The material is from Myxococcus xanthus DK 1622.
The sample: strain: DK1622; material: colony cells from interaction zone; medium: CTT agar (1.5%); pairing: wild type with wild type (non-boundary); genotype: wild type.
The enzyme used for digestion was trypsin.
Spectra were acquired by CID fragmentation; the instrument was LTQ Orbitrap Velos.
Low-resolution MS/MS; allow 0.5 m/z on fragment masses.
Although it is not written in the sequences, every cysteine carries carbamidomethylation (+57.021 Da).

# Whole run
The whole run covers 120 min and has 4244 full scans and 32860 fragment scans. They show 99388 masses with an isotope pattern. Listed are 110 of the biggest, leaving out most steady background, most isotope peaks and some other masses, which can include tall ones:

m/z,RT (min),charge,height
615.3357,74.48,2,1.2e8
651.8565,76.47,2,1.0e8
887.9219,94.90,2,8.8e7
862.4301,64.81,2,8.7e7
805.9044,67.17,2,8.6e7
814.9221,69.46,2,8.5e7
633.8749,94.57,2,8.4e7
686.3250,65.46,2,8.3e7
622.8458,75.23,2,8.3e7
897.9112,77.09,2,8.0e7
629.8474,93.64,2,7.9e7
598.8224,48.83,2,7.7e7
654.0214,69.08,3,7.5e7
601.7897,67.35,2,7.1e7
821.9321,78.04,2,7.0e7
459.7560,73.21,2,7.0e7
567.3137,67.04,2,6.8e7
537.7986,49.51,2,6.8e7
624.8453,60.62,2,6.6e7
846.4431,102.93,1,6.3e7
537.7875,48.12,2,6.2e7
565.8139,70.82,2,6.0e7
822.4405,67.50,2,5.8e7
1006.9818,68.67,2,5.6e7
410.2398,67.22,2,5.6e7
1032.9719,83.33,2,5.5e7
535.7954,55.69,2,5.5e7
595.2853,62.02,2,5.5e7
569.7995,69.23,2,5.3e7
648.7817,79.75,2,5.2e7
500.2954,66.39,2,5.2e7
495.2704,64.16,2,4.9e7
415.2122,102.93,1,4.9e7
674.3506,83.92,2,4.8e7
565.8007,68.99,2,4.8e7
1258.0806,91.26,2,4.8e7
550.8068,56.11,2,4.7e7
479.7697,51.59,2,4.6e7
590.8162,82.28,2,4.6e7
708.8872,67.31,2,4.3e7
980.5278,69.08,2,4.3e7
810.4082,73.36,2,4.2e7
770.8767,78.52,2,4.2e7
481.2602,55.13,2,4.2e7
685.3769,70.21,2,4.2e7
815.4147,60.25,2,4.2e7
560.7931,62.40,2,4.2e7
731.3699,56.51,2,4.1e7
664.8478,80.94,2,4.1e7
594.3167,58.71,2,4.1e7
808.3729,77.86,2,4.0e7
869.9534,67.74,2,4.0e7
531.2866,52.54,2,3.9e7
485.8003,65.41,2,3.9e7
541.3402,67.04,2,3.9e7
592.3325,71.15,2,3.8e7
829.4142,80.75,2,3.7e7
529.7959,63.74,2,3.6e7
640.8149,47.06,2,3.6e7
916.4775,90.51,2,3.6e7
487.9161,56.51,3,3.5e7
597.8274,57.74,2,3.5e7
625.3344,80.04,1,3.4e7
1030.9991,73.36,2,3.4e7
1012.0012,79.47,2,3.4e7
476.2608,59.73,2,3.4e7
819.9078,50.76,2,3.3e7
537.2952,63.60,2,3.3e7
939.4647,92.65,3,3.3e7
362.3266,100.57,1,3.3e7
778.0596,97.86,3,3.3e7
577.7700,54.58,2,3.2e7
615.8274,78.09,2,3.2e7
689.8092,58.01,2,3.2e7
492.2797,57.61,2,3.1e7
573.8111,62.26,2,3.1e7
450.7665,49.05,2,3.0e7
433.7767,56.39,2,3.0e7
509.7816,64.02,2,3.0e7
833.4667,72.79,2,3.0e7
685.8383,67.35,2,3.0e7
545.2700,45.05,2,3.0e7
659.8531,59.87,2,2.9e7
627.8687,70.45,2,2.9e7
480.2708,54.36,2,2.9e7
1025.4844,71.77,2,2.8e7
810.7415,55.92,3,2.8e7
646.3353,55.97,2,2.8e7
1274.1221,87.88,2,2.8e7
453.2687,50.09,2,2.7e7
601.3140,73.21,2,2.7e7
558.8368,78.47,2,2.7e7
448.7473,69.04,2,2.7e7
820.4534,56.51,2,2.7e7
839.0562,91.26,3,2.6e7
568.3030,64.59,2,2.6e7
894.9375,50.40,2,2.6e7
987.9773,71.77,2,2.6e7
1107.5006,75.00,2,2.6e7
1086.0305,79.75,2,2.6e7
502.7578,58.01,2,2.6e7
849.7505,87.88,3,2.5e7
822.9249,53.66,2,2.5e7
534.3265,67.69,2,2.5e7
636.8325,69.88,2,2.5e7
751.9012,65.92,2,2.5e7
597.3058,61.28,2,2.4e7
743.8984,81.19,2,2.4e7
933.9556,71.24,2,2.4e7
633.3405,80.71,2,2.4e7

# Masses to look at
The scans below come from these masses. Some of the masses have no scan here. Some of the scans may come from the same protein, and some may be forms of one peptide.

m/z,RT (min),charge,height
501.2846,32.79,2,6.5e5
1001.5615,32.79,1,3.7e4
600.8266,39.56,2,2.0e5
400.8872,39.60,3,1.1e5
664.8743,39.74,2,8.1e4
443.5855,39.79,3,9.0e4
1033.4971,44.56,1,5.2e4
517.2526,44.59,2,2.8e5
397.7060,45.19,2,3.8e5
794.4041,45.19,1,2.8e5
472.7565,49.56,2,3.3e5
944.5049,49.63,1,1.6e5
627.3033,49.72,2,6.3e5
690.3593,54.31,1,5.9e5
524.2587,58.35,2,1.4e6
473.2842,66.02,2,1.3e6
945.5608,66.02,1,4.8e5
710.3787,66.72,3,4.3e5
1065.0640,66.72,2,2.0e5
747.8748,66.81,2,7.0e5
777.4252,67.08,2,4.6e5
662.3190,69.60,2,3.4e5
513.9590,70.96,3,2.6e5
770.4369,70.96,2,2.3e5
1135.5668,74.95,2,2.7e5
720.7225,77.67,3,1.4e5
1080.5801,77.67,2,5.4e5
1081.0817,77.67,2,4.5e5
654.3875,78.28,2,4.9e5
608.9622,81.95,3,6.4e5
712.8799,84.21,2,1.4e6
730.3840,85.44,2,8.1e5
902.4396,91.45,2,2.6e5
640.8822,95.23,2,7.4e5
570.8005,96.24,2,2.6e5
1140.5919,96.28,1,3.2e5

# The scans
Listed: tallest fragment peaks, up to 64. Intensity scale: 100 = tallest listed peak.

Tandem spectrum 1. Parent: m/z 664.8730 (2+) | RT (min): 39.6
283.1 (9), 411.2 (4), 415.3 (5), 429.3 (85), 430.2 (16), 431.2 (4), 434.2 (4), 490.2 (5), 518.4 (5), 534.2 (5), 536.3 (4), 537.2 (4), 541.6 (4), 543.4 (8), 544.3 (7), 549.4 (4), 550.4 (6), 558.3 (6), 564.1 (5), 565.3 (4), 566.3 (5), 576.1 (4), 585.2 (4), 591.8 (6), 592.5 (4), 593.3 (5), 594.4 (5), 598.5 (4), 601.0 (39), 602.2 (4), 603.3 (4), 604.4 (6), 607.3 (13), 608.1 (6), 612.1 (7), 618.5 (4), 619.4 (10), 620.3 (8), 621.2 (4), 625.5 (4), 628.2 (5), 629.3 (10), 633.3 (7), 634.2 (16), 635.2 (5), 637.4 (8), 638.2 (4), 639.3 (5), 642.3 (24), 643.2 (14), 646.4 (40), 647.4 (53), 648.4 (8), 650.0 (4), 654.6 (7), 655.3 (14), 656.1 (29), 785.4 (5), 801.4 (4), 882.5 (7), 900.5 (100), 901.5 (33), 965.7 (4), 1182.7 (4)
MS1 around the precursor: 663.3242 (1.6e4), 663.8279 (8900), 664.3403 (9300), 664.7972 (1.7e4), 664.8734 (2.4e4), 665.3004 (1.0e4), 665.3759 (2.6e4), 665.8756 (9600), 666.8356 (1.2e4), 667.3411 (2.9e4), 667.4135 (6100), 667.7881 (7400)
First choice: LTAEIEKDPGKK
Reliability: firm, 99%
Source protein: Biopolymer transport protein, ExbD/TolR family (MXAN_1447, Q1DCB9)
Peak assignments: 411.2 y4-18, 415.3 b4, 429.3 y4, 430.2 y4+i, 629.3 a6, 639.3 b6-18, 656.1 prec-18(2+), 785.4 b7, 801.4 y7, 882.5 b8-18, 900.5 b8, 901.5 b8+i, 1182.7 b11

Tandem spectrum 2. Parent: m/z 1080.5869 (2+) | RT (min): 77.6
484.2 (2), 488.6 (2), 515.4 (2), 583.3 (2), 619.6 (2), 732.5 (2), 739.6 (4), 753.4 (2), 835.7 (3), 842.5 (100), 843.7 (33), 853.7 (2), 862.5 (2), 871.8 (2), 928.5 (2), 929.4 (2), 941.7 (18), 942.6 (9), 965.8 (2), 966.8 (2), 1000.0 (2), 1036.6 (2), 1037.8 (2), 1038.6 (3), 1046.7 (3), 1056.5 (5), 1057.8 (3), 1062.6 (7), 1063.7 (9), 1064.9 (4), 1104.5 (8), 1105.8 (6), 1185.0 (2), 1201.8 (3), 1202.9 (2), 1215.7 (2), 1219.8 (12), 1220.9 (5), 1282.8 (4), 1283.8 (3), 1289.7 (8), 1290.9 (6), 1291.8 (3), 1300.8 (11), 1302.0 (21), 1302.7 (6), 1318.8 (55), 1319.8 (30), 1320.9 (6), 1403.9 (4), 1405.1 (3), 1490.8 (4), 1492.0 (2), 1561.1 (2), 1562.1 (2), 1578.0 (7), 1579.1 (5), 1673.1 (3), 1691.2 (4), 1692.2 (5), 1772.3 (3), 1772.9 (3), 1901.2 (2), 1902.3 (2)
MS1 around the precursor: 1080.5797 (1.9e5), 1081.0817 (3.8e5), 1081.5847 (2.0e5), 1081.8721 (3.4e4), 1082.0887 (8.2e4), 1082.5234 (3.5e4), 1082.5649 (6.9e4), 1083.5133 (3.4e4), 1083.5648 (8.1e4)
First choice: VSALVLSSNGQYVPQEVELK
Reliability: firm, 99%
Source protein: Lipoprotein (BHS09_23150, A0AAE6G2E8)
Peak assignments: 488.6 y4, 583.3 b6, 739.6 b8-18, 842.5 y7, 853.7 b9-18, 928.5 b10, 941.7 y8, 942.6 y8+i, 1038.6 b11-18, 1056.5 b11, 1104.5 y9, 1201.8 b12-18, 1202.9 b12-18+i, 1215.7 y10-17, 1219.8 b12, 1220.9 b12+i, 1289.7 y11, 1290.9 y11+i, 1300.8 b13-18, 1318.8 b13, 1319.8 b13+i, 1403.9 y12, 1405.1 y12+i, 1490.8 y13, 1578.0 y14, 1579.1 y14+i, 1772.9 y16-17

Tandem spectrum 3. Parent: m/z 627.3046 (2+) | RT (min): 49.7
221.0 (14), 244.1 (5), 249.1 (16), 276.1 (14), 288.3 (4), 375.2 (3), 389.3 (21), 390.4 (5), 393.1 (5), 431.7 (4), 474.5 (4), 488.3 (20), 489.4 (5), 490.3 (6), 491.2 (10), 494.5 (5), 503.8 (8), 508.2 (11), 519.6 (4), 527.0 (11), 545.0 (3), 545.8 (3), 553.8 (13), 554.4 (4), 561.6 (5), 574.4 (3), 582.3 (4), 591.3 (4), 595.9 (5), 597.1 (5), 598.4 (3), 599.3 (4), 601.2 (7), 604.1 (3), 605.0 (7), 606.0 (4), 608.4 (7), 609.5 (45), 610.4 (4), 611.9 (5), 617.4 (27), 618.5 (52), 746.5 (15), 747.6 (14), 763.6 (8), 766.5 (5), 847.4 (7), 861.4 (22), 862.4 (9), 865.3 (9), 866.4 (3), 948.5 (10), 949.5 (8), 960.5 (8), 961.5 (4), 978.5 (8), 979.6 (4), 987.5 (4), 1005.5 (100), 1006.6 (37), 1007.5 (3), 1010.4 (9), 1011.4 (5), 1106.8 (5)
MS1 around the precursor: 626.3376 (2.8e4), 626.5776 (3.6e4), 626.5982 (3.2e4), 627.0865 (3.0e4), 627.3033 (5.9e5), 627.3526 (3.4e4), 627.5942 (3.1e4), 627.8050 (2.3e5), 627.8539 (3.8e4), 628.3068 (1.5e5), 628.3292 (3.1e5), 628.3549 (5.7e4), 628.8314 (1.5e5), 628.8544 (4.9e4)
First choice: FTGSDEEVITR
Reliability: firm, 99%
Source protein: N-succinylarginine dihydrolase (astB, Q1DDF6)
Peak assignments: 221.0 a2, 249.1 b2, 276.1 y2, 288.3 b3-18, 375.2 b4-18, 389.3 y3, 390.4 y3+i, 393.1 b4, 488.3 y4, 489.4 y4+i, 490.3 b5-18, 508.2 b5, 553.8 y10(2+), 599.3 y5-18, 617.4 y5, 618.5 prec-18(2+), 746.5 y6, 847.4 b8-18, 861.4 y7, 862.4 y7+i, 865.3 b8, 866.4 b8+i, 948.5 y8, 960.5 b9-18, 961.5 b9-18+i, 978.5 b9, 979.6 b9+i, 987.5 y9-18, 1005.5 y9, 1006.6 y9+i

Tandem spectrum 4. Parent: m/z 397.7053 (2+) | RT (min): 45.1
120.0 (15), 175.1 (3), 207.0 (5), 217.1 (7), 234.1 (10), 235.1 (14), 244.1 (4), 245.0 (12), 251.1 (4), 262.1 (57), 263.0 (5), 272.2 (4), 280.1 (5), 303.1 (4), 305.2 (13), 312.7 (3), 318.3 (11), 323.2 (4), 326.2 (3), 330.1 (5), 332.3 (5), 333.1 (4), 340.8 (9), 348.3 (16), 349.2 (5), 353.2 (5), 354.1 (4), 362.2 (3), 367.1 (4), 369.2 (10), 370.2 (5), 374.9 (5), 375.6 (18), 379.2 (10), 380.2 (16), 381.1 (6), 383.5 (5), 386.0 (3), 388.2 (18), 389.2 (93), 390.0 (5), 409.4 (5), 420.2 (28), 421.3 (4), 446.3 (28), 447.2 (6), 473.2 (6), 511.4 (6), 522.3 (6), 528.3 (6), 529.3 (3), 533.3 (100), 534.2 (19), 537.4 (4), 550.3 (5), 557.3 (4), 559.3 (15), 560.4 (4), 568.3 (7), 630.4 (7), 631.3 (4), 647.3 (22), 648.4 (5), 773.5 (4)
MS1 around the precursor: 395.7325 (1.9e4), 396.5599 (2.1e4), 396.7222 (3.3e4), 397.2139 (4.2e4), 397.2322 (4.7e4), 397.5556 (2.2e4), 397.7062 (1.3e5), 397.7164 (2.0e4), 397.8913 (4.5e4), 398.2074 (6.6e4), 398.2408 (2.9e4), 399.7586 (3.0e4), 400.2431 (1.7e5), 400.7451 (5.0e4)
First choice: FNIDASK
Reliability: firm, 99%
Source protein: DUF2780 domain-containing protein (MXAN_1038, Q1DDH4)
Peak assignments: 234.1 y2 or a2, 244.1 b2-18, 245.0 b2-17, 262.1 b2, 305.2 y3, 389.2 prec-18(2+), 420.2 y4, 421.3 y4+i, 473.2 b4-17, 533.3 y5, 534.2 y5+i, 647.3 y6

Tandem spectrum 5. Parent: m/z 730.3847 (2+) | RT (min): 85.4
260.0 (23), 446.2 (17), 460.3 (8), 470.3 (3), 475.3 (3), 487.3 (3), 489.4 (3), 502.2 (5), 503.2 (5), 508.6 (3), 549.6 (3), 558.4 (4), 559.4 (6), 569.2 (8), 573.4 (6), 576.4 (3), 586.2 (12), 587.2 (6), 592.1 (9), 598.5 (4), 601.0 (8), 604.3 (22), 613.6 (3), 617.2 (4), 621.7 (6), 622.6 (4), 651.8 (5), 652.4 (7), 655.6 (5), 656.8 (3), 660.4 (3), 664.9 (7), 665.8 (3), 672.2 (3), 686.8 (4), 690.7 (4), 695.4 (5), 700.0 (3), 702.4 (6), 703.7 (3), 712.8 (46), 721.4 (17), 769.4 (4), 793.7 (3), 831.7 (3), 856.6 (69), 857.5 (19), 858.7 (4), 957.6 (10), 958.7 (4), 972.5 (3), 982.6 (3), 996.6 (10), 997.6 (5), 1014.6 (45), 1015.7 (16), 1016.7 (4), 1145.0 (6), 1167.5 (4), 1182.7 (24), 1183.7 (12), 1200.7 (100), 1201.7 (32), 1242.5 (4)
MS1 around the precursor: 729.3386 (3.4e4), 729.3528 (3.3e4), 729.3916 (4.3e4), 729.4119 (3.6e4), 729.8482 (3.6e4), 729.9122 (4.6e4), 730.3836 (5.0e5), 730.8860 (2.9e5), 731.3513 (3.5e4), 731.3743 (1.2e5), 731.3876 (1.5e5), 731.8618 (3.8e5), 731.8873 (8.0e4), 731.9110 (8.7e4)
First choice: MQWGTPSLVELAK
Reliability: firm, 99%
Source protein: Sarcosine oxidase, beta subunit family protein (MXAN_3963, Q1D5D0)
Peak assignments: 260.0 b2, 446.2 b3, 460.3 y4, 475.3 a4, 503.2 b4, 559.4 y5, 576.4 a5, 586.2 b5-18, 592.1 y11-18(2+), 601.0 y11(2+), 604.3 b5, 664.9 y12(2+), 721.4 prec-18(2+), 856.6 y8, 857.5 y8+i, 957.6 y9, 958.7 y9+i, 972.5 a9, 982.6 b9-18, 996.6 y10-18, 1014.6 y10, 1015.7 y10+i, 1182.7 y11-18, 1200.7 y11, 1201.7 y11+i

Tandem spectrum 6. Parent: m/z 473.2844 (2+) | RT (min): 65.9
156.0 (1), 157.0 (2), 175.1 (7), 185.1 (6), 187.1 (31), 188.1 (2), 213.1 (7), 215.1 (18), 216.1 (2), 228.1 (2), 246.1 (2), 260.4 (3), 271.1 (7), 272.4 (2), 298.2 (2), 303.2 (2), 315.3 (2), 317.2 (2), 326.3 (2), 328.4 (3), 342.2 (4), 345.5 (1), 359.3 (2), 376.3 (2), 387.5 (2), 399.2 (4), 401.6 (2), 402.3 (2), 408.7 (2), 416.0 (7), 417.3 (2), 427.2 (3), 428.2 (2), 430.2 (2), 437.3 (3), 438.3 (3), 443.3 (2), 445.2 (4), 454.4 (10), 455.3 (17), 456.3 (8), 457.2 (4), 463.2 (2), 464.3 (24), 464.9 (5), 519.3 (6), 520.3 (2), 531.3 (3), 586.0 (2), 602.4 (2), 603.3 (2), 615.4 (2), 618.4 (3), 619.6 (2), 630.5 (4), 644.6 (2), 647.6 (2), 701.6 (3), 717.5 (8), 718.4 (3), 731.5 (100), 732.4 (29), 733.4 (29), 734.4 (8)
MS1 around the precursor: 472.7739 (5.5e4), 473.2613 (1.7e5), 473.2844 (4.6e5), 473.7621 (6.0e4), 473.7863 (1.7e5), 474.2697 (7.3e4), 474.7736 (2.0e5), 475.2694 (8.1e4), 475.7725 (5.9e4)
First choice: TISDIVGLK
Reliability: good, 95%
Source protein: Lipoprotein (BHS09_23150, A0AAE6G2E8)
Peak assignments: 187.1 a2, 215.1 b2, 260.4 y2, 464.3 prec-18(2+), 731.5 y7, 732.4 y7+i

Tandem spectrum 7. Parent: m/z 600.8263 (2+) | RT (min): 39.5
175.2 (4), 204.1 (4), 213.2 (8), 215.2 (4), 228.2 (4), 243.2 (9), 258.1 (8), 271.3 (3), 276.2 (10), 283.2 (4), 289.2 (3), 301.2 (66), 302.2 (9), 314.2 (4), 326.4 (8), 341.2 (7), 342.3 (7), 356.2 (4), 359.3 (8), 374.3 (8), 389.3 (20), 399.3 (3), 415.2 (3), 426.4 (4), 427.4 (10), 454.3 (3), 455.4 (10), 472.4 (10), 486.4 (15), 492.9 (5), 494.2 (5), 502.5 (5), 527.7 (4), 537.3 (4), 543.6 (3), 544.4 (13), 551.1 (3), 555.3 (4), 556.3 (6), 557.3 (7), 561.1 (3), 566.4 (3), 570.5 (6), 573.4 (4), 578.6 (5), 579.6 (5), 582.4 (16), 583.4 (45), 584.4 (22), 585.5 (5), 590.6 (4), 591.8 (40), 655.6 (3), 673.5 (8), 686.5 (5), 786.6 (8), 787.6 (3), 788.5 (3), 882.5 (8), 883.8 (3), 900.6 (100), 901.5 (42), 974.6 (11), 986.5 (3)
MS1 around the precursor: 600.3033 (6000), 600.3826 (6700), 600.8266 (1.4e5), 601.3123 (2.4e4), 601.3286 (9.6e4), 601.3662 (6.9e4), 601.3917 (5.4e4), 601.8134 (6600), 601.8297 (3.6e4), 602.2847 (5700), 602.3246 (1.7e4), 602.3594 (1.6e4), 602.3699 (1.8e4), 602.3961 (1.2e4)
Relative to scan 1, this peptide measures about 128.09 Da lighter. Recurring here: scan 1's b8. Shifted by that mass: that scan's y4 to 301.2 (y3 here), y7 to 673.5 (y6 here).
First choice: LTAEIEKDPGK
Reliability: firm, 99%
Source protein: Biopolymer transport protein, ExbD/TolR family (MXAN_1447, Q1DCB9)
Peak assignments: 204.1 y2, 215.2 b2, 301.2 y3, 399.3 y4-17, 544.4 y5, 591.8 prec-18(2+), 673.5 y6, 786.6 y7, 787.6 y7+i, 882.5 b8-18, 900.6 b8, 901.5 b8+i, 986.5 y9

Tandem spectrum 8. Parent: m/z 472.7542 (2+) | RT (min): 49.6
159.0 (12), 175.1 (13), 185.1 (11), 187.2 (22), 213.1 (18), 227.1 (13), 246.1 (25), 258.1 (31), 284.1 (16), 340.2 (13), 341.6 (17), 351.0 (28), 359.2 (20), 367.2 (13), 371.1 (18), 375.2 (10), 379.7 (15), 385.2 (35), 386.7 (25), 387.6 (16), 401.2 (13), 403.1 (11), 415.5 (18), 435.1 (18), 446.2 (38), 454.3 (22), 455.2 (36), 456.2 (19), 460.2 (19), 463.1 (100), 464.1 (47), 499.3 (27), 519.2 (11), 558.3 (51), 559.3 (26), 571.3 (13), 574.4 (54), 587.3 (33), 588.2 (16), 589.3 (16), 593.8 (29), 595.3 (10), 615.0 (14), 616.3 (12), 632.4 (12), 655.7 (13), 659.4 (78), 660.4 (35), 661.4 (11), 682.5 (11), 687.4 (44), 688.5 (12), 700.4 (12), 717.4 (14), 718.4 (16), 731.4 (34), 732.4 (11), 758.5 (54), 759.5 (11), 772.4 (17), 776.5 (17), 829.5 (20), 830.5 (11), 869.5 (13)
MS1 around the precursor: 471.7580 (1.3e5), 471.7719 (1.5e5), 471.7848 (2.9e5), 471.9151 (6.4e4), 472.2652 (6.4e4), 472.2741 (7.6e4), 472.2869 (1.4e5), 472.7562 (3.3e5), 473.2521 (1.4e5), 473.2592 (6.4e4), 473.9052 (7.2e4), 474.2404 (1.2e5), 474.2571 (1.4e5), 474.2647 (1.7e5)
First choice: DAALQGLEK
Reliability: good, 90%
Could also be: GEALDNVVK (speculative, 5%)
Source protein: N-succinylarginine dihydrolase (astB, Q1DDF6)
Peak assignments under the best match: 187.2 b2, 258.1 b3, 371.1 b4, 379.7 y7(2+), 415.5 y8(2+), 446.2 y4, 499.3 b5, 574.4 y5, 687.4 y6, 688.5 y6+i, 758.5 y7, 759.5 y7+i, 829.5 y8, 830.5 y8+i

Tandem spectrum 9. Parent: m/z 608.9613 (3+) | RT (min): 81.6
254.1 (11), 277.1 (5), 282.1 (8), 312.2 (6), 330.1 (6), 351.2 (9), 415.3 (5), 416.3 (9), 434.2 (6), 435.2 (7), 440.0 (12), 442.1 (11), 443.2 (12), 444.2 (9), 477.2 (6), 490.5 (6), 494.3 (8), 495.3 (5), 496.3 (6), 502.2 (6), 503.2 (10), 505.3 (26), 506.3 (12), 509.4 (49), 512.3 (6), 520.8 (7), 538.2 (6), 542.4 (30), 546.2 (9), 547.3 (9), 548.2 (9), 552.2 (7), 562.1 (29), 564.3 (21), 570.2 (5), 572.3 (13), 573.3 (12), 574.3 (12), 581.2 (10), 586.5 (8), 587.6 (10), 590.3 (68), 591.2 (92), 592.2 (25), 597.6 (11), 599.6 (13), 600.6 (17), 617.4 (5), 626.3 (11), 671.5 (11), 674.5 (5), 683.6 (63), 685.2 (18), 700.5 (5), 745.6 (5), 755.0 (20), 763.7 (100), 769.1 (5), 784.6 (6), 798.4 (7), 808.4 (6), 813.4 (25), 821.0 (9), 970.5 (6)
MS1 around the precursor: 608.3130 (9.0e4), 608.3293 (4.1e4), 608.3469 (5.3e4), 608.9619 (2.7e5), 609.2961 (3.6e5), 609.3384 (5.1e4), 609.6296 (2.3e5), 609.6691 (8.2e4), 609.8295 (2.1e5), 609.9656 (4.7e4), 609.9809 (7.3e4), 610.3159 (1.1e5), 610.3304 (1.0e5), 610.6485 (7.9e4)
First choice: EAVCNELMDHLQIPR
Reliability: firm, 99%
Source protein: Lipoprotein (BHS09_23150, A0AAE6G2E8)
Peak assignments: 254.1 y2-18, 282.1 b3-18, 440.0 y7(2+), 442.1 b4-18, 505.3 y8(2+), 509.4 y12(3+), 542.4 y13(3+), 546.2 a5, 562.1 y9(2+), 574.3 b5, 591.2 b10-18(2+), 600.6 b10(2+), 626.3 y5 or y10(2+), 683.6 y11(2+), 685.2 b6-18, 763.7 y12(2+) or y6, 798.4 b7-18, 813.4 y13(2+)

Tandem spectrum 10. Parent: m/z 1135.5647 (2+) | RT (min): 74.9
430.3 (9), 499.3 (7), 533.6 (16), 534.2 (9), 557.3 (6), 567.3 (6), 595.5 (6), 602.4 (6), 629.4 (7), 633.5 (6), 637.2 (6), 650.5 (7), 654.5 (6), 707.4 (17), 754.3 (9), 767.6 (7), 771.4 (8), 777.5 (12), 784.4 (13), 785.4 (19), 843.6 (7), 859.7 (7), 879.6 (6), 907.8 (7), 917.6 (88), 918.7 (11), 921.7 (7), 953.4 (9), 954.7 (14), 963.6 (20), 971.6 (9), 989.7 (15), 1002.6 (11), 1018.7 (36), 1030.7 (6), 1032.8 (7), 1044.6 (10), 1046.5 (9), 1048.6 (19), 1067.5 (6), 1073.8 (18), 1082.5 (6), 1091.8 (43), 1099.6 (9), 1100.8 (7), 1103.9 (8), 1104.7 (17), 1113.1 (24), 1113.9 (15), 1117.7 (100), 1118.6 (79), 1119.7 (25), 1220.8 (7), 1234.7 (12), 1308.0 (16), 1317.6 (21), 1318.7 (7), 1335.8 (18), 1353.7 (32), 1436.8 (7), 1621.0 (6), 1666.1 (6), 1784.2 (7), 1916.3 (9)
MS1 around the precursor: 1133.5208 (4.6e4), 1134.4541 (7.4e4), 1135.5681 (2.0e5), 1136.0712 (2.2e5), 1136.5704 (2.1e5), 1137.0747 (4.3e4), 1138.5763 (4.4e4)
First choice: AIVASYNDESTTTPGLYQLAR
Reliability: firm, 99%
Source protein: Lipoprotein (BHS09_23150, A0AAE6G2E8)
Peak assignments: 633.5 y5-17, 650.5 y5, 654.5 y12(2+), 767.6 y14-18(2+), 917.6 y8, 918.7 y8+i, 963.6 b9, 1018.7 y9, 1119.7 y10, 1220.8 y11, 1234.7 b12-18, 1335.8 b13-18, 1353.7 b13, 1436.8 y13, 1621.0 b16, 1666.1 y15

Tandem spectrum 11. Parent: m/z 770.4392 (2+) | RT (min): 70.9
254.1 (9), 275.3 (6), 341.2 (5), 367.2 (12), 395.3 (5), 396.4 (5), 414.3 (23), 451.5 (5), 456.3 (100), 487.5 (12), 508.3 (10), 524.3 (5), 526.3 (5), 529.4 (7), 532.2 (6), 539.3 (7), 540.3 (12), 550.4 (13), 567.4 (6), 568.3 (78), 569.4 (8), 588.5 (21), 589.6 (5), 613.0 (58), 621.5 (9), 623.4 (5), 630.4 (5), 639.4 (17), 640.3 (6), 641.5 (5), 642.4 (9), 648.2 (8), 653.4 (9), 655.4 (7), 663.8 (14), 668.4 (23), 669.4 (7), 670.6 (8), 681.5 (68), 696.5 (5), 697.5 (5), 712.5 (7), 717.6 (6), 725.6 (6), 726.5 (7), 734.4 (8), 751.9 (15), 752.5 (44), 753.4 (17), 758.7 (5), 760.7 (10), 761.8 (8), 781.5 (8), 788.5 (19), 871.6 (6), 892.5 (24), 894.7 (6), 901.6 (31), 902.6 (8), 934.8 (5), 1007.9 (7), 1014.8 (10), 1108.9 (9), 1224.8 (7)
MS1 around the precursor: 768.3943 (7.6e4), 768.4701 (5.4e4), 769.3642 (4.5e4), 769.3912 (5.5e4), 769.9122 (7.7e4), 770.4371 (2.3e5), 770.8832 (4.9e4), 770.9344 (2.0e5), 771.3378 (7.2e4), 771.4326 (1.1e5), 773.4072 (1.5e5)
First choice: EADPLILSITPDKK
Reliability: firm, 99%
Source protein: Biopolymer transport protein, ExbD/TolR family (MXAN_1447, Q1DCB9)
Peak assignments: 275.3 y2, 395.3 b4-18, 451.5 y8(2+), 487.5 y4, 508.3 b5-18, 526.3 b5, 588.5 y5, 589.6 y5+i, 613.0 y11(2+), 621.5 b6-18, 639.4 b6, 640.3 b6+i, 670.6 y12(2+), 734.4 b7-18, 752.5 b7, 753.4 b7+i, 788.5 y7, 901.6 y8, 902.6 y8+i, 934.8 b9-18, 1014.8 y9, 1224.8 y11

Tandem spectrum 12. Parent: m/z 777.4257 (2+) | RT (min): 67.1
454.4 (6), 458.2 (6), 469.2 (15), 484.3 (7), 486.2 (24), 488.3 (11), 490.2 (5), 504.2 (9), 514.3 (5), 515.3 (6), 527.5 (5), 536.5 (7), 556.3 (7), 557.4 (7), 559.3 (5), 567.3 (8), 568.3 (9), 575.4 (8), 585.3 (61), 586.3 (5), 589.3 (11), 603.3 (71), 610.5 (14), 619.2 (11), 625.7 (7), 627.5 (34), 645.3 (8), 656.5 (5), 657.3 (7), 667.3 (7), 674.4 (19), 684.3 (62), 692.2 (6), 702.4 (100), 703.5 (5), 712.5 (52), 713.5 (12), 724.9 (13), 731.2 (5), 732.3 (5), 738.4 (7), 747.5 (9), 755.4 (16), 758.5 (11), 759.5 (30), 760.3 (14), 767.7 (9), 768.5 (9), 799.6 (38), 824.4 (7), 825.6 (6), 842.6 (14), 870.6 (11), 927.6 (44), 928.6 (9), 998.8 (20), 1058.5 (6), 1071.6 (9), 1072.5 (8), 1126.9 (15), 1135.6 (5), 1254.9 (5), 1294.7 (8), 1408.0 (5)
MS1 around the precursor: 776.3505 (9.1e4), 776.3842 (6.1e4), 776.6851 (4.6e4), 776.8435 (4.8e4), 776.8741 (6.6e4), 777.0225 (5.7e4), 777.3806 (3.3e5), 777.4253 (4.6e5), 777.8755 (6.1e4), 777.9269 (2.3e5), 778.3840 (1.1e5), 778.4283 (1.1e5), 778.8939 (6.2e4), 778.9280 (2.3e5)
First choice: LWQQAGASPGANILK
Reliability: firm, 99%
Source protein: Lipoprotein (BHS09_23150, A0AAE6G2E8)
Peak assignments: 556.3 b4, 610.5 b5-17, 619.2 y13-18(2+), 627.5 b5, 656.5 a6, 667.3 b6-17, 684.3 b6, 712.5 y7, 713.5 y7+i, 738.4 b7-17, 755.4 b7, 768.5 prec-18(2+), 799.6 y8, 824.4 b8-18, 842.6 b8, 870.6 y9, 927.6 y10, 928.6 y10+i, 998.8 y11, 1126.9 y12, 1254.9 y13, 1294.7 b13, 1408.0 b14

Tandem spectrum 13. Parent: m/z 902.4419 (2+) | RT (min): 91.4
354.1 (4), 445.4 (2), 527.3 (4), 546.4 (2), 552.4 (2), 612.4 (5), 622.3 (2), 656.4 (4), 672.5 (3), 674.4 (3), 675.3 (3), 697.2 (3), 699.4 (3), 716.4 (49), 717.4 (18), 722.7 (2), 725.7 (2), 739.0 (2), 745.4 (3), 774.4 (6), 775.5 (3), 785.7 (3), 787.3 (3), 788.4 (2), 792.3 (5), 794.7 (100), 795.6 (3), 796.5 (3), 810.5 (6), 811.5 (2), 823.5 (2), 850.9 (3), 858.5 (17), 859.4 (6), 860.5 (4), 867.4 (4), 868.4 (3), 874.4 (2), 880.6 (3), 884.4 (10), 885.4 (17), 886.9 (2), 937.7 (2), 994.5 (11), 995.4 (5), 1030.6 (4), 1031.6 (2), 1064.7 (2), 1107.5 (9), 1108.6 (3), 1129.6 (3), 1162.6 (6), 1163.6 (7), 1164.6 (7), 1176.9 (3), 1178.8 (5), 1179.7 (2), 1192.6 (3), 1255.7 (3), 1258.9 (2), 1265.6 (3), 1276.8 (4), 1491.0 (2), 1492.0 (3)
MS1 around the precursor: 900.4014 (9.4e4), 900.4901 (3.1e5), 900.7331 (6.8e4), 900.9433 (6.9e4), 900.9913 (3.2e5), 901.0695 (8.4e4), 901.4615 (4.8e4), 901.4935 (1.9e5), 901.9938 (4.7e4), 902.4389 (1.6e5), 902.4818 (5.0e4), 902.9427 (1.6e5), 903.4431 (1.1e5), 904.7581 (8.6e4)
First choice: DTPPQSALGYVEELER
Reliability: firm, 99%
Source protein: 2,3-bisphosphoglycerate-independent phosphoglycerate mutase (gpmI, Q1DCX8)
Peak assignments: 546.4 y4, 774.4 y6, 775.5 y6+i, 794.7 y14(2+), 810.5 b8, 811.5 b8+i, 867.4 b9, 868.4 b9+i, 994.5 y8, 995.4 y8+i, 1030.6 b10, 1031.6 b10+i, 1107.5 y9, 1108.6 y9+i, 1129.6 b11, 1178.8 y10, 1179.7 y10+i, 1265.6 y11

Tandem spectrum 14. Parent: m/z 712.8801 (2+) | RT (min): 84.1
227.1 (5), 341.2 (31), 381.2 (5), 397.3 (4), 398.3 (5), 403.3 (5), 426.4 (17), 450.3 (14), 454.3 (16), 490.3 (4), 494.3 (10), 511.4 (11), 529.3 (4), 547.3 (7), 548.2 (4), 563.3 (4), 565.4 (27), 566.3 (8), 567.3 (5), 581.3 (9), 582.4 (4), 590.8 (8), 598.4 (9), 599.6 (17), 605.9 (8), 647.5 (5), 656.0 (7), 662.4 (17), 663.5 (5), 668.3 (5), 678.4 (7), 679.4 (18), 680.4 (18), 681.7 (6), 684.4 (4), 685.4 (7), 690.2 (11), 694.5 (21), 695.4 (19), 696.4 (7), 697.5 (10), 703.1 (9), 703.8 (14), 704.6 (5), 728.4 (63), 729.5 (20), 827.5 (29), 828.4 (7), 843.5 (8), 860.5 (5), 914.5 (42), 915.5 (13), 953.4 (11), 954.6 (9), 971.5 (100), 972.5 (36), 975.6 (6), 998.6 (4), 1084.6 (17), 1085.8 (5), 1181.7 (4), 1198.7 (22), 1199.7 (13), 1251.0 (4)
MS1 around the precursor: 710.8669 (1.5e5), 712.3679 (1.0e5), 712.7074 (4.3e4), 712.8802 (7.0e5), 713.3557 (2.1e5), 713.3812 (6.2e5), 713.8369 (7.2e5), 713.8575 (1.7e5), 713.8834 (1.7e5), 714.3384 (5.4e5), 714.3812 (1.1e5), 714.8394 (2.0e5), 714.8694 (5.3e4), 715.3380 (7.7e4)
First choice: ILNLGSVYDFQR
Reliability: firm, 99%
Source protein: N-succinylarginine dihydrolase (astB, Q1DDF6)
Peak assignments: 227.1 b2, 341.2 b3, 426.4 a4, 450.3 y3, 454.3 b4, 494.3 b5-17, 511.4 b5, 547.3 y4-18, 565.4 y4, 566.3 y4+i, 581.3 b6-17, 582.4 b6-17+i, 598.4 b6, 679.4 b7-18, 697.5 b7, 703.8 prec-18(2+), 728.4 y5, 729.5 y5+i, 827.5 y6, 828.4 y6+i, 843.5 b8-17, 860.5 b8, 914.5 y7, 915.5 y7+i, 953.4 y8-18, 971.5 y8, 972.5 y8+i, 975.6 b9, 1084.6 y9, 1085.8 y9+i, 1198.7 y10, 1199.7 y10+i

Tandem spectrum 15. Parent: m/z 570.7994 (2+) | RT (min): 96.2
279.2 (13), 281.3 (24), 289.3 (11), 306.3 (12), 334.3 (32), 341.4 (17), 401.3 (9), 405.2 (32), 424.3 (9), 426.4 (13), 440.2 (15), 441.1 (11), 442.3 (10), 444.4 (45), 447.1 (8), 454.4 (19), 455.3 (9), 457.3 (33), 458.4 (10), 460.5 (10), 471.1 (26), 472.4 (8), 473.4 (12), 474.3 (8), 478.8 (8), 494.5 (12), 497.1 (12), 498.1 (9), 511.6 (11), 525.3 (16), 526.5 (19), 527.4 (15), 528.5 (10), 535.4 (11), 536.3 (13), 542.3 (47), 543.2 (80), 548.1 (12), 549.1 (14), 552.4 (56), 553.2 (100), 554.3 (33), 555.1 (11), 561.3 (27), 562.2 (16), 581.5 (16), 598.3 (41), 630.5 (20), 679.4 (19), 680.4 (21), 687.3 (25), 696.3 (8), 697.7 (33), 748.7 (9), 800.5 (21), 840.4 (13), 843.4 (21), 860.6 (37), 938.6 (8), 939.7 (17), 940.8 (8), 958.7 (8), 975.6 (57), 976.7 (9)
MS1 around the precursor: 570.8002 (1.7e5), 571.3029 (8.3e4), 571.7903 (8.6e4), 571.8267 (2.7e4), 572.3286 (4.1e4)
Compared with scan 14, this peptide measures about 284.16 Da lighter. Shared peaks include scan 14's b3, b4, b6, b7, b8 and b9. Shifted by that mass: that scan's y4 to 281.3 (y2 here), y5 to 444.4 (y3 here), y6 to 543.2 (y4 here), y7 to 630.5 (y5 here), y8 to 687.3 (y6 here).
First choice: ILNLGSVYDF
Reliability: firm, 99%
Source protein: N-succinylarginine dihydrolase (astB, Q1DDF6)
Peak assignments: 281.3 y2, 341.4 b3, 426.4 a4, 444.4 y3, 454.4 b4, 494.5 b5-17, 543.2 y4, 581.5 b6-17, 598.3 b6, 630.5 y5, 687.3 y6, 697.7 b7, 800.5 y7, 860.6 b8, 958.7 b9-17, 975.6 b9, 976.7 b9+i

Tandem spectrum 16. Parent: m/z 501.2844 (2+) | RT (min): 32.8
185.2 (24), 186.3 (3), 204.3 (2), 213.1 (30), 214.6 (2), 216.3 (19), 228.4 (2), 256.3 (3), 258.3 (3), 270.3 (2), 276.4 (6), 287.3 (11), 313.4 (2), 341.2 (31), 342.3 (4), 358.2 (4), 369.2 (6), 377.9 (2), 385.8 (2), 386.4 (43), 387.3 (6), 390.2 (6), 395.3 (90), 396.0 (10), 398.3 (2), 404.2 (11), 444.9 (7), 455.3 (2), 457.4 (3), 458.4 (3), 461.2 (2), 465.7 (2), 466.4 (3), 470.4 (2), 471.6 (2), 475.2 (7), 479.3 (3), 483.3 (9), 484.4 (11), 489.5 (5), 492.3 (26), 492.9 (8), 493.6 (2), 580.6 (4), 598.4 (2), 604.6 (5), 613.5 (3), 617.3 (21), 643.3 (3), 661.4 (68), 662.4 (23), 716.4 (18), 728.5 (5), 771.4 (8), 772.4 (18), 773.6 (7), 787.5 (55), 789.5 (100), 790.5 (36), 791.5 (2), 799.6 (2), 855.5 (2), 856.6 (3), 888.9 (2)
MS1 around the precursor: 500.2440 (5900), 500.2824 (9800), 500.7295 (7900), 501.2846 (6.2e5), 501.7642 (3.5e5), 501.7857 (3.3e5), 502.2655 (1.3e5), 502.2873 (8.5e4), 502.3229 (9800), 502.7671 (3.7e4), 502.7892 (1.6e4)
First choice: LVQGTVQEK
Reliability: firm, 99%
Source protein: DUF2780 domain-containing protein (MXAN_1038, Q1DDH4)
Peak assignments: 185.2 a2, 213.1 b2, 341.2 b3, 386.4 y7-18(2+), 395.3 y7(2+), 398.3 b4, 404.2 y3, 444.9 y8(2+), 492.3 prec-18(2+), 598.4 b6, 643.3 y6-18, 661.4 y6, 662.4 y6+i, 771.4 y7-18, 772.4 y7-17, 773.6 y7-17+i, 789.5 y7, 790.5 y7+i, 855.5 b8

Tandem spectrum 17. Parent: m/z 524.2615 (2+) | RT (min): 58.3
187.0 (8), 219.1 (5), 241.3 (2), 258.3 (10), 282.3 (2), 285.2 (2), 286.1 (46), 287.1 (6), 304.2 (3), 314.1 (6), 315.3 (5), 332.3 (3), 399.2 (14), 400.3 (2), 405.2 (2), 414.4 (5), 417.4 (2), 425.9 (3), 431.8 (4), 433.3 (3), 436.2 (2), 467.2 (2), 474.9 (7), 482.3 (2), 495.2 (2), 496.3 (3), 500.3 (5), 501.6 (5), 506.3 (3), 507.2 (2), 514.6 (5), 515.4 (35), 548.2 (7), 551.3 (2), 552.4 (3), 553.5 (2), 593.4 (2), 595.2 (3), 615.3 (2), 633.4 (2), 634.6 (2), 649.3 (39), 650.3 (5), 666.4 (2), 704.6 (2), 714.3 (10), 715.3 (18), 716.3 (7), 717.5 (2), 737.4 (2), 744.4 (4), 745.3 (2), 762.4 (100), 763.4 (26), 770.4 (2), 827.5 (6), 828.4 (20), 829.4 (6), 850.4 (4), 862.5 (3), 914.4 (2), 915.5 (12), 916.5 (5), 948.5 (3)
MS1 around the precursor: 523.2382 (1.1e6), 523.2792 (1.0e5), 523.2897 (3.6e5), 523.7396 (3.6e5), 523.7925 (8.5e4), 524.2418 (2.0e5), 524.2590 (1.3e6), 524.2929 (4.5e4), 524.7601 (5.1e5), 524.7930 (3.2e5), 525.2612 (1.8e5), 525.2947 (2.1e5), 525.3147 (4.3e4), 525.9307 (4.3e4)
First choice: VWLTDEER
Reliability: firm, 99%
Source protein: N-succinylarginine dihydrolase (astB, Q1DDF6)
Peak assignments: 258.3 a2, 286.1 b2, 304.2 y2, 399.2 b3, 400.3 b3+i, 433.3 y3, 482.3 b4-18, 500.3 b4, 515.4 prec-18(2+), 548.2 y4, 615.3 b5, 649.3 y5, 650.3 y5+i, 762.4 y6, 763.4 y6+i, 948.5 y7

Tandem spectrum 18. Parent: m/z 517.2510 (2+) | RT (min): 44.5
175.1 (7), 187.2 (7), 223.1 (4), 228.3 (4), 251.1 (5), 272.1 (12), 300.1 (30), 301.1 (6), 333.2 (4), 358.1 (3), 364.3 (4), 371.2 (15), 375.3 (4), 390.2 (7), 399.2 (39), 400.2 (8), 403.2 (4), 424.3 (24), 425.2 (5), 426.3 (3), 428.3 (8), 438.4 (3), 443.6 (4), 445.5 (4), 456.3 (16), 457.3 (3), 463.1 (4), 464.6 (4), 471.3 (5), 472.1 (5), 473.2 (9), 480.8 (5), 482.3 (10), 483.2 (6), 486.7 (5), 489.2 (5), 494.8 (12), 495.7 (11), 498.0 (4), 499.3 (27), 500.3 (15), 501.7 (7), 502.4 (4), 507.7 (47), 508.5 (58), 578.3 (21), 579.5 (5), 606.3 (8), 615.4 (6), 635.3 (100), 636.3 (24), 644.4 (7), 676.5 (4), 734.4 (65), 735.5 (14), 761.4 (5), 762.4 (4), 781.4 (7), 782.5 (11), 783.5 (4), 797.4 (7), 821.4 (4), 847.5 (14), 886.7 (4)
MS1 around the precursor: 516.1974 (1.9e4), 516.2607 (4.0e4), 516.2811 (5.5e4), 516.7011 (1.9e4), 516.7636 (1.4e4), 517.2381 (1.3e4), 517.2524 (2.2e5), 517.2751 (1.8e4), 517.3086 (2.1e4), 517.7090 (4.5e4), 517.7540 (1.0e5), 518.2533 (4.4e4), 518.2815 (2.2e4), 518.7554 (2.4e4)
First choice: GEIVGGMGDAK
Reliability: firm, 99%
Source protein: Sarcosine oxidase, beta subunit family protein (MXAN_3963, Q1D5D0)
Peak assignments: 187.2 b2, 272.1 a3, 300.1 b3, 333.2 y3, 371.2 a4, 390.2 y4, 399.2 b4, 400.2 b4+i, 424.3 y9(2+), 428.3 a5, 456.3 b5, 457.3 b5+i, 508.5 prec-18(2+), 578.3 y6, 579.5 y6+i, 635.3 y7, 636.3 y7+i, 644.4 b7, 734.4 y8, 735.5 y8+i, 847.5 y9

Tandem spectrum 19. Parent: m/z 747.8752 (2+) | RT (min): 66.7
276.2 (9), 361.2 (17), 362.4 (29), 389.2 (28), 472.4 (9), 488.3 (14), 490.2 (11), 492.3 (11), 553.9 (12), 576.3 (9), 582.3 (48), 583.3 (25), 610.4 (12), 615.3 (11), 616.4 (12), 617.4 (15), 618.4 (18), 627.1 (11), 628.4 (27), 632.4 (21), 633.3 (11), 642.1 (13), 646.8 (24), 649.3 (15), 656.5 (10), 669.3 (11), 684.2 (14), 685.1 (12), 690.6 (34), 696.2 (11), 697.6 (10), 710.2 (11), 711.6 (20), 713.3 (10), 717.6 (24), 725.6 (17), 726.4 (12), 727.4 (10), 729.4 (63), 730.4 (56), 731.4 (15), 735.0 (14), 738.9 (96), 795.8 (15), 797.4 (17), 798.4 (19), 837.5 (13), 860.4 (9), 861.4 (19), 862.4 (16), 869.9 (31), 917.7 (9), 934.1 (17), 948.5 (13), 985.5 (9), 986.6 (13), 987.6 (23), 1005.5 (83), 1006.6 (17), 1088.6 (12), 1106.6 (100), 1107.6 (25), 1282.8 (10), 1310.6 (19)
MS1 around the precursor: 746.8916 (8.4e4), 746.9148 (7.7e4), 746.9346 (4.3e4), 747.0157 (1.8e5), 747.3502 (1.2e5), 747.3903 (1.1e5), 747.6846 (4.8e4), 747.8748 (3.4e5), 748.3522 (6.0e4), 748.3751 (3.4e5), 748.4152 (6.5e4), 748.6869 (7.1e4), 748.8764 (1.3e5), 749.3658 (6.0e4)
Against scan 3, this peptide measures about 241.14 Da heavier. The peaks in common include that scan's y2, y4, y5, y7, y8, y9 and y10(2+). Moved by the same mass: scan 3's b2 to 490.2 (b5 here).
First choice: ALGFTGSDEEVITR
Reliability: firm, 99%
Source protein: N-succinylarginine dihydrolase (astB, Q1DDF6)
Peak assignments: 276.2 y2, 361.2 a4, 389.2 b4 or y3, 488.3 y4, 490.2 b5, 553.9 y10(2+), 616.4 b7-18, 617.4 y5, 729.4 y6-17, 738.9 prec-18(2+), 860.4 b9-18, 861.4 y7, 948.5 y8, 1005.5 y9, 1006.6 y9+i, 1088.6 y10-18 or b11-18, 1106.6 y10, 1107.6 y10+i, 1310.6 y12

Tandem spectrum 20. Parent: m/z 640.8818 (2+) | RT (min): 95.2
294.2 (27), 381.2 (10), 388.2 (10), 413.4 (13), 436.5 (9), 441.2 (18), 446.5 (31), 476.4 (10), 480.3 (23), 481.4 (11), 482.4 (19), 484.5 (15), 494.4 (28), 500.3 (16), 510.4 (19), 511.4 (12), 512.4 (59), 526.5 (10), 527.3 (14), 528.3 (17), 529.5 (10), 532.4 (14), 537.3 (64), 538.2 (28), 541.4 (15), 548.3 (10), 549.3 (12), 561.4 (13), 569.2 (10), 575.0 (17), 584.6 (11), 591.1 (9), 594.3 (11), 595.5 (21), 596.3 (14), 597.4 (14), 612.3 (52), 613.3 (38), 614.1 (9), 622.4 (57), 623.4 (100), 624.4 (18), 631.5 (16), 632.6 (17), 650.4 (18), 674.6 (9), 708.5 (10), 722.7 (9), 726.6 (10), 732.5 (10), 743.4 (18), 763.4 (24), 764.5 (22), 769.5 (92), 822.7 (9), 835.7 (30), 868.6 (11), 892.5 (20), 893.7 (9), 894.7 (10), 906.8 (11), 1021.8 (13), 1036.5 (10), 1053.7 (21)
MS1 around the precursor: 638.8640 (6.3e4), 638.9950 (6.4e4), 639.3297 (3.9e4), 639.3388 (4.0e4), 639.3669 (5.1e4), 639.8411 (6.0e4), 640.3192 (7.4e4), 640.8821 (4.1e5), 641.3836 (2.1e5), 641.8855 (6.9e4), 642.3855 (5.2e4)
First choice: ILSVVPLLAGAGGGG
Reliability: tentative, 60%
Could also be: something unlisted (tentative, 40%)
Source protein: DUF2780 domain-containing protein (MXAN_1038, Q1DDH4), if the peptide is right
Peak assignments: 413.4 b4, 446.5 y7, 484.5 a5, 494.4 b5-18, 512.4 b5, 722.7 b7, 769.5 y10, 835.7 b8, 868.6 y11, 906.8 b9

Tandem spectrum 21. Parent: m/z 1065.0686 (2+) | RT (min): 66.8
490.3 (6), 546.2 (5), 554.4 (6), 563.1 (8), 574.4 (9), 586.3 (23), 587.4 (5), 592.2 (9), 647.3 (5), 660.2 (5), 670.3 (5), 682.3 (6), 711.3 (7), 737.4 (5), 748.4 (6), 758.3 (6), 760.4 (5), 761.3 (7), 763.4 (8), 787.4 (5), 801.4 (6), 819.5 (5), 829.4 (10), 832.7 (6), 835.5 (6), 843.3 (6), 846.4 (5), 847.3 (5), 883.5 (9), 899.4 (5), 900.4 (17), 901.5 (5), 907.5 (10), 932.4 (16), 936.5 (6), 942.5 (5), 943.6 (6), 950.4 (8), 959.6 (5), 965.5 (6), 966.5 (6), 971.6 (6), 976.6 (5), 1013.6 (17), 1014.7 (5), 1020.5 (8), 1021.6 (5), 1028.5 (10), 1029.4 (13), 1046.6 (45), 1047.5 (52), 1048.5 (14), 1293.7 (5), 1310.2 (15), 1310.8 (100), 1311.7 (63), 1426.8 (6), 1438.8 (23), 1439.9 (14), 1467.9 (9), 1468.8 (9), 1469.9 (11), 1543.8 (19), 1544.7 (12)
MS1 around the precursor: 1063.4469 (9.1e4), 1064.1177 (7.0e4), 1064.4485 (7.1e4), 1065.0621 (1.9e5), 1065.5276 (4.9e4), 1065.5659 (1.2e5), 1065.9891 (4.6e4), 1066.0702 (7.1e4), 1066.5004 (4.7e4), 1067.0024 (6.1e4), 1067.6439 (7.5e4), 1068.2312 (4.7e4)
First choice: VTDEFVKPTVLAAGDGTPVGR
Reliability: firm, 99%
Source protein: 2,3-bisphosphoglycerate-independent phosphoglycerate mutase (gpmI, Q1DCX8)
Peak assignments: 586.3 y6, 587.4 y6+i, 592.2 b5, 758.3 y8, 801.4 b7-18, 819.5 b7, 829.4 y9, 899.4 b8-17, 900.4 y10, 901.5 y10+i, 907.5 y18(2+), 1013.6 y11, 1014.7 y11+i, 1293.7 y14-17, 1310.8 y14, 1311.7 y14+i, 1438.8 y15, 1439.9 y15+i, 1543.8 b15, 1544.7 b15+i

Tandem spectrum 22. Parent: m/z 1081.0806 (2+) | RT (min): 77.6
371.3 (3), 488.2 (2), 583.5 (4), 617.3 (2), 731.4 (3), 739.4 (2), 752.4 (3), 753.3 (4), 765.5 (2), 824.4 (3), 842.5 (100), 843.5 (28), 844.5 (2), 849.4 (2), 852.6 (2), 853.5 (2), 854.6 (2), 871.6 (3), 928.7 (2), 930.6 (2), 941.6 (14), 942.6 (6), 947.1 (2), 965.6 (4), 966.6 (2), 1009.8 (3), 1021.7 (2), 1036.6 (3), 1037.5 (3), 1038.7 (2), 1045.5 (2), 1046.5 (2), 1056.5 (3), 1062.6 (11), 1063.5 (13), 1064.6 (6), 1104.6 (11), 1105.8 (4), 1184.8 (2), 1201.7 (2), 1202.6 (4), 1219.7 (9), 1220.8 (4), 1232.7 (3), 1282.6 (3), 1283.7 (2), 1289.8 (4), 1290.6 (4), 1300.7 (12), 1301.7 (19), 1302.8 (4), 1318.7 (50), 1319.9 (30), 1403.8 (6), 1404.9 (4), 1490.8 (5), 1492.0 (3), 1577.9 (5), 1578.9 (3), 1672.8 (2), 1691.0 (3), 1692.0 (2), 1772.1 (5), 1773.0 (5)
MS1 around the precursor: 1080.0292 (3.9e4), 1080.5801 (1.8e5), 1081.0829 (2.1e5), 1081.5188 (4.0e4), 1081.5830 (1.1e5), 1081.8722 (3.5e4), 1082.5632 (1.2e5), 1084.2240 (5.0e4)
First choice: VSALVLSSNGQYVPQEVELK as its M+1 isotope
Reliability: firm, 99%
Source protein: Lipoprotein (BHS09_23150, A0AAE6G2E8)
Peak assignments: 583.5 b6, 617.3 y5, 824.4 y7-18, 842.5 y7, 853.5 b9-18, 871.6 b9, 928.7 b10, 941.6 y8, 942.6 y8+i, 1056.5 b11, 1104.6 y9, 1105.8 y9+i, 1201.7 b12-18, 1202.6 b12-17, 1219.7 b12, 1220.8 b12+i, 1232.7 y10, 1289.8 y11, 1300.7 b13-18, 1301.7 b13-17, 1302.8 b13-17+i, 1318.7 b13, 1319.9 b13+i, 1403.8 y12, 1404.9 y12+i, 1490.8 y13, 1577.9 y14, 1578.9 y14+i, 1691.0 y15, 1692.0 y15+i

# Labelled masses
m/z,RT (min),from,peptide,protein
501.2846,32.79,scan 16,LVQGTVQEK,DUF2780 domain-containing protein (Q1DDH4)
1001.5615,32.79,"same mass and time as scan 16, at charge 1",LVQGTVQEK,DUF2780 domain-containing protein (Q1DDH4)
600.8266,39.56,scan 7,LTAEIEKDPGK,"Biopolymer transport protein, ExbD/TolR family (Q1DCB9)"
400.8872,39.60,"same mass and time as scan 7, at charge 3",LTAEIEKDPGK,"Biopolymer transport protein, ExbD/TolR family (Q1DCB9)"
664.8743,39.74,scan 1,LTAEIEKDPGKK,"Biopolymer transport protein, ExbD/TolR family (Q1DCB9)"
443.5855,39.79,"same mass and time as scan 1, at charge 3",LTAEIEKDPGKK,"Biopolymer transport protein, ExbD/TolR family (Q1DCB9)"
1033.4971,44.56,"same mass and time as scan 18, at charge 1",GEIVGGMGDAK,"Sarcosine oxidase, beta subunit family protein (Q1D5D0)"
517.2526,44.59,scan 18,GEIVGGMGDAK,"Sarcosine oxidase, beta subunit family protein (Q1D5D0)"
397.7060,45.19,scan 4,FNIDASK,DUF2780 domain-containing protein (Q1DDH4)
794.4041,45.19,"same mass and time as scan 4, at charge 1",FNIDASK,DUF2780 domain-containing protein (Q1DDH4)
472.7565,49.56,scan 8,DAALQGLEK,astB
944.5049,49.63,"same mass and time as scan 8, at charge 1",DAALQGLEK,astB
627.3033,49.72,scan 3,FTGSDEEVITR,astB
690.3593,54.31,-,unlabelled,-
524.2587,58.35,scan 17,VWLTDEER,astB
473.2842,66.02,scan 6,TISDIVGLK,Lipoprotein (A0AAE6G2E8)
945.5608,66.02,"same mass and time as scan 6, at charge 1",TISDIVGLK,Lipoprotein (A0AAE6G2E8)
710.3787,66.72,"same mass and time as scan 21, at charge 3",VTDEFVKPTVLAAGDGTPVGR,gpmI
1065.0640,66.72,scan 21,VTDEFVKPTVLAAGDGTPVGR,gpmI
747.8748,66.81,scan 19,ALGFTGSDEEVITR,astB
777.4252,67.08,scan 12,LWQQAGASPGANILK,Lipoprotein (A0AAE6G2E8)
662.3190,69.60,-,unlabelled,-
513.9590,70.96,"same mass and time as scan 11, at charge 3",EADPLILSITPDKK,"Biopolymer transport protein, ExbD/TolR family (Q1DCB9)"
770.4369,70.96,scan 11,EADPLILSITPDKK,"Biopolymer transport protein, ExbD/TolR family (Q1DCB9)"
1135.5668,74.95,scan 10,AIVASYNDESTTTPGLYQLAR,Lipoprotein (A0AAE6G2E8)
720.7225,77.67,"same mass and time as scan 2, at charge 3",VSALVLSSNGQYVPQEVELK,Lipoprotein (A0AAE6G2E8)
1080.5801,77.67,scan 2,VSALVLSSNGQYVPQEVELK,Lipoprotein (A0AAE6G2E8)
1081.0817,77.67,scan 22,VSALVLSSNGQYVPQEVELK as its M+1 isotope,Lipoprotein (A0AAE6G2E8)
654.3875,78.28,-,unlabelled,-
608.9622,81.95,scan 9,EAVCNELMDHLQIPR,Lipoprotein (A0AAE6G2E8)
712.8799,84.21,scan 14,ILNLGSVYDFQR,astB
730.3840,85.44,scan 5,MQWGTPSLVELAK,"Sarcosine oxidase, beta subunit family protein (Q1D5D0)"
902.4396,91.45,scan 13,DTPPQSALGYVEELER,gpmI
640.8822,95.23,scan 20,ILSVVPLLAGAGGGG (uncertain),"DUF2780 domain-containing protein (Q1DDH4), if the peptide is right"
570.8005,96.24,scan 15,ILNLGSVYDF,astB
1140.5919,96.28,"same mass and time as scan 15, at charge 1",ILNLGSVYDF,astB

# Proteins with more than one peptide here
- Scans 1, 7 and 11: 3 peptides of Biopolymer transport protein, ExbD/TolR family (MXAN_1447, Q1DCB9). These scans cover residues 60-73 and 90-101 of its 138 residues.
- Scans 2, 6, 9, 10, 12 and 22: 5 peptides of Lipoprotein (BHS09_23150, A0AAE6G2E8). These scans cover residues 28-56, 224-238, 340-360 and 389-403 of its 429 residues.
- Scans 3, 8, 14, 15, 17 and 19: 6 peptides of N-succinylarginine dihydrolase (astB, Q1DDF6). These scans cover residues 38-46, 73-86, 369-376 and 429-440 of its 440 residues.
- Scans 4 and 16: 2 peptides of DUF2780 domain-containing protein (MXAN_1038, Q1DDH4). These scans cover residues 28-36 and 117-123 of its 181 residues. Scan 20 may belong here too.
- Scans 5 and 18: 2 peptides of Sarcosine oxidase, beta subunit family protein (MXAN_3963, Q1D5D0). These scans cover residues 167-179 and 370-380 of its 505 residues.
- Scans 13 and 21: 2 peptides of 2,3-bisphosphoglycerate-independent phosphoglycerate mutase (gpmI, Q1DCX8). These scans cover residues 155-170 and 229-249 of its 513 residues.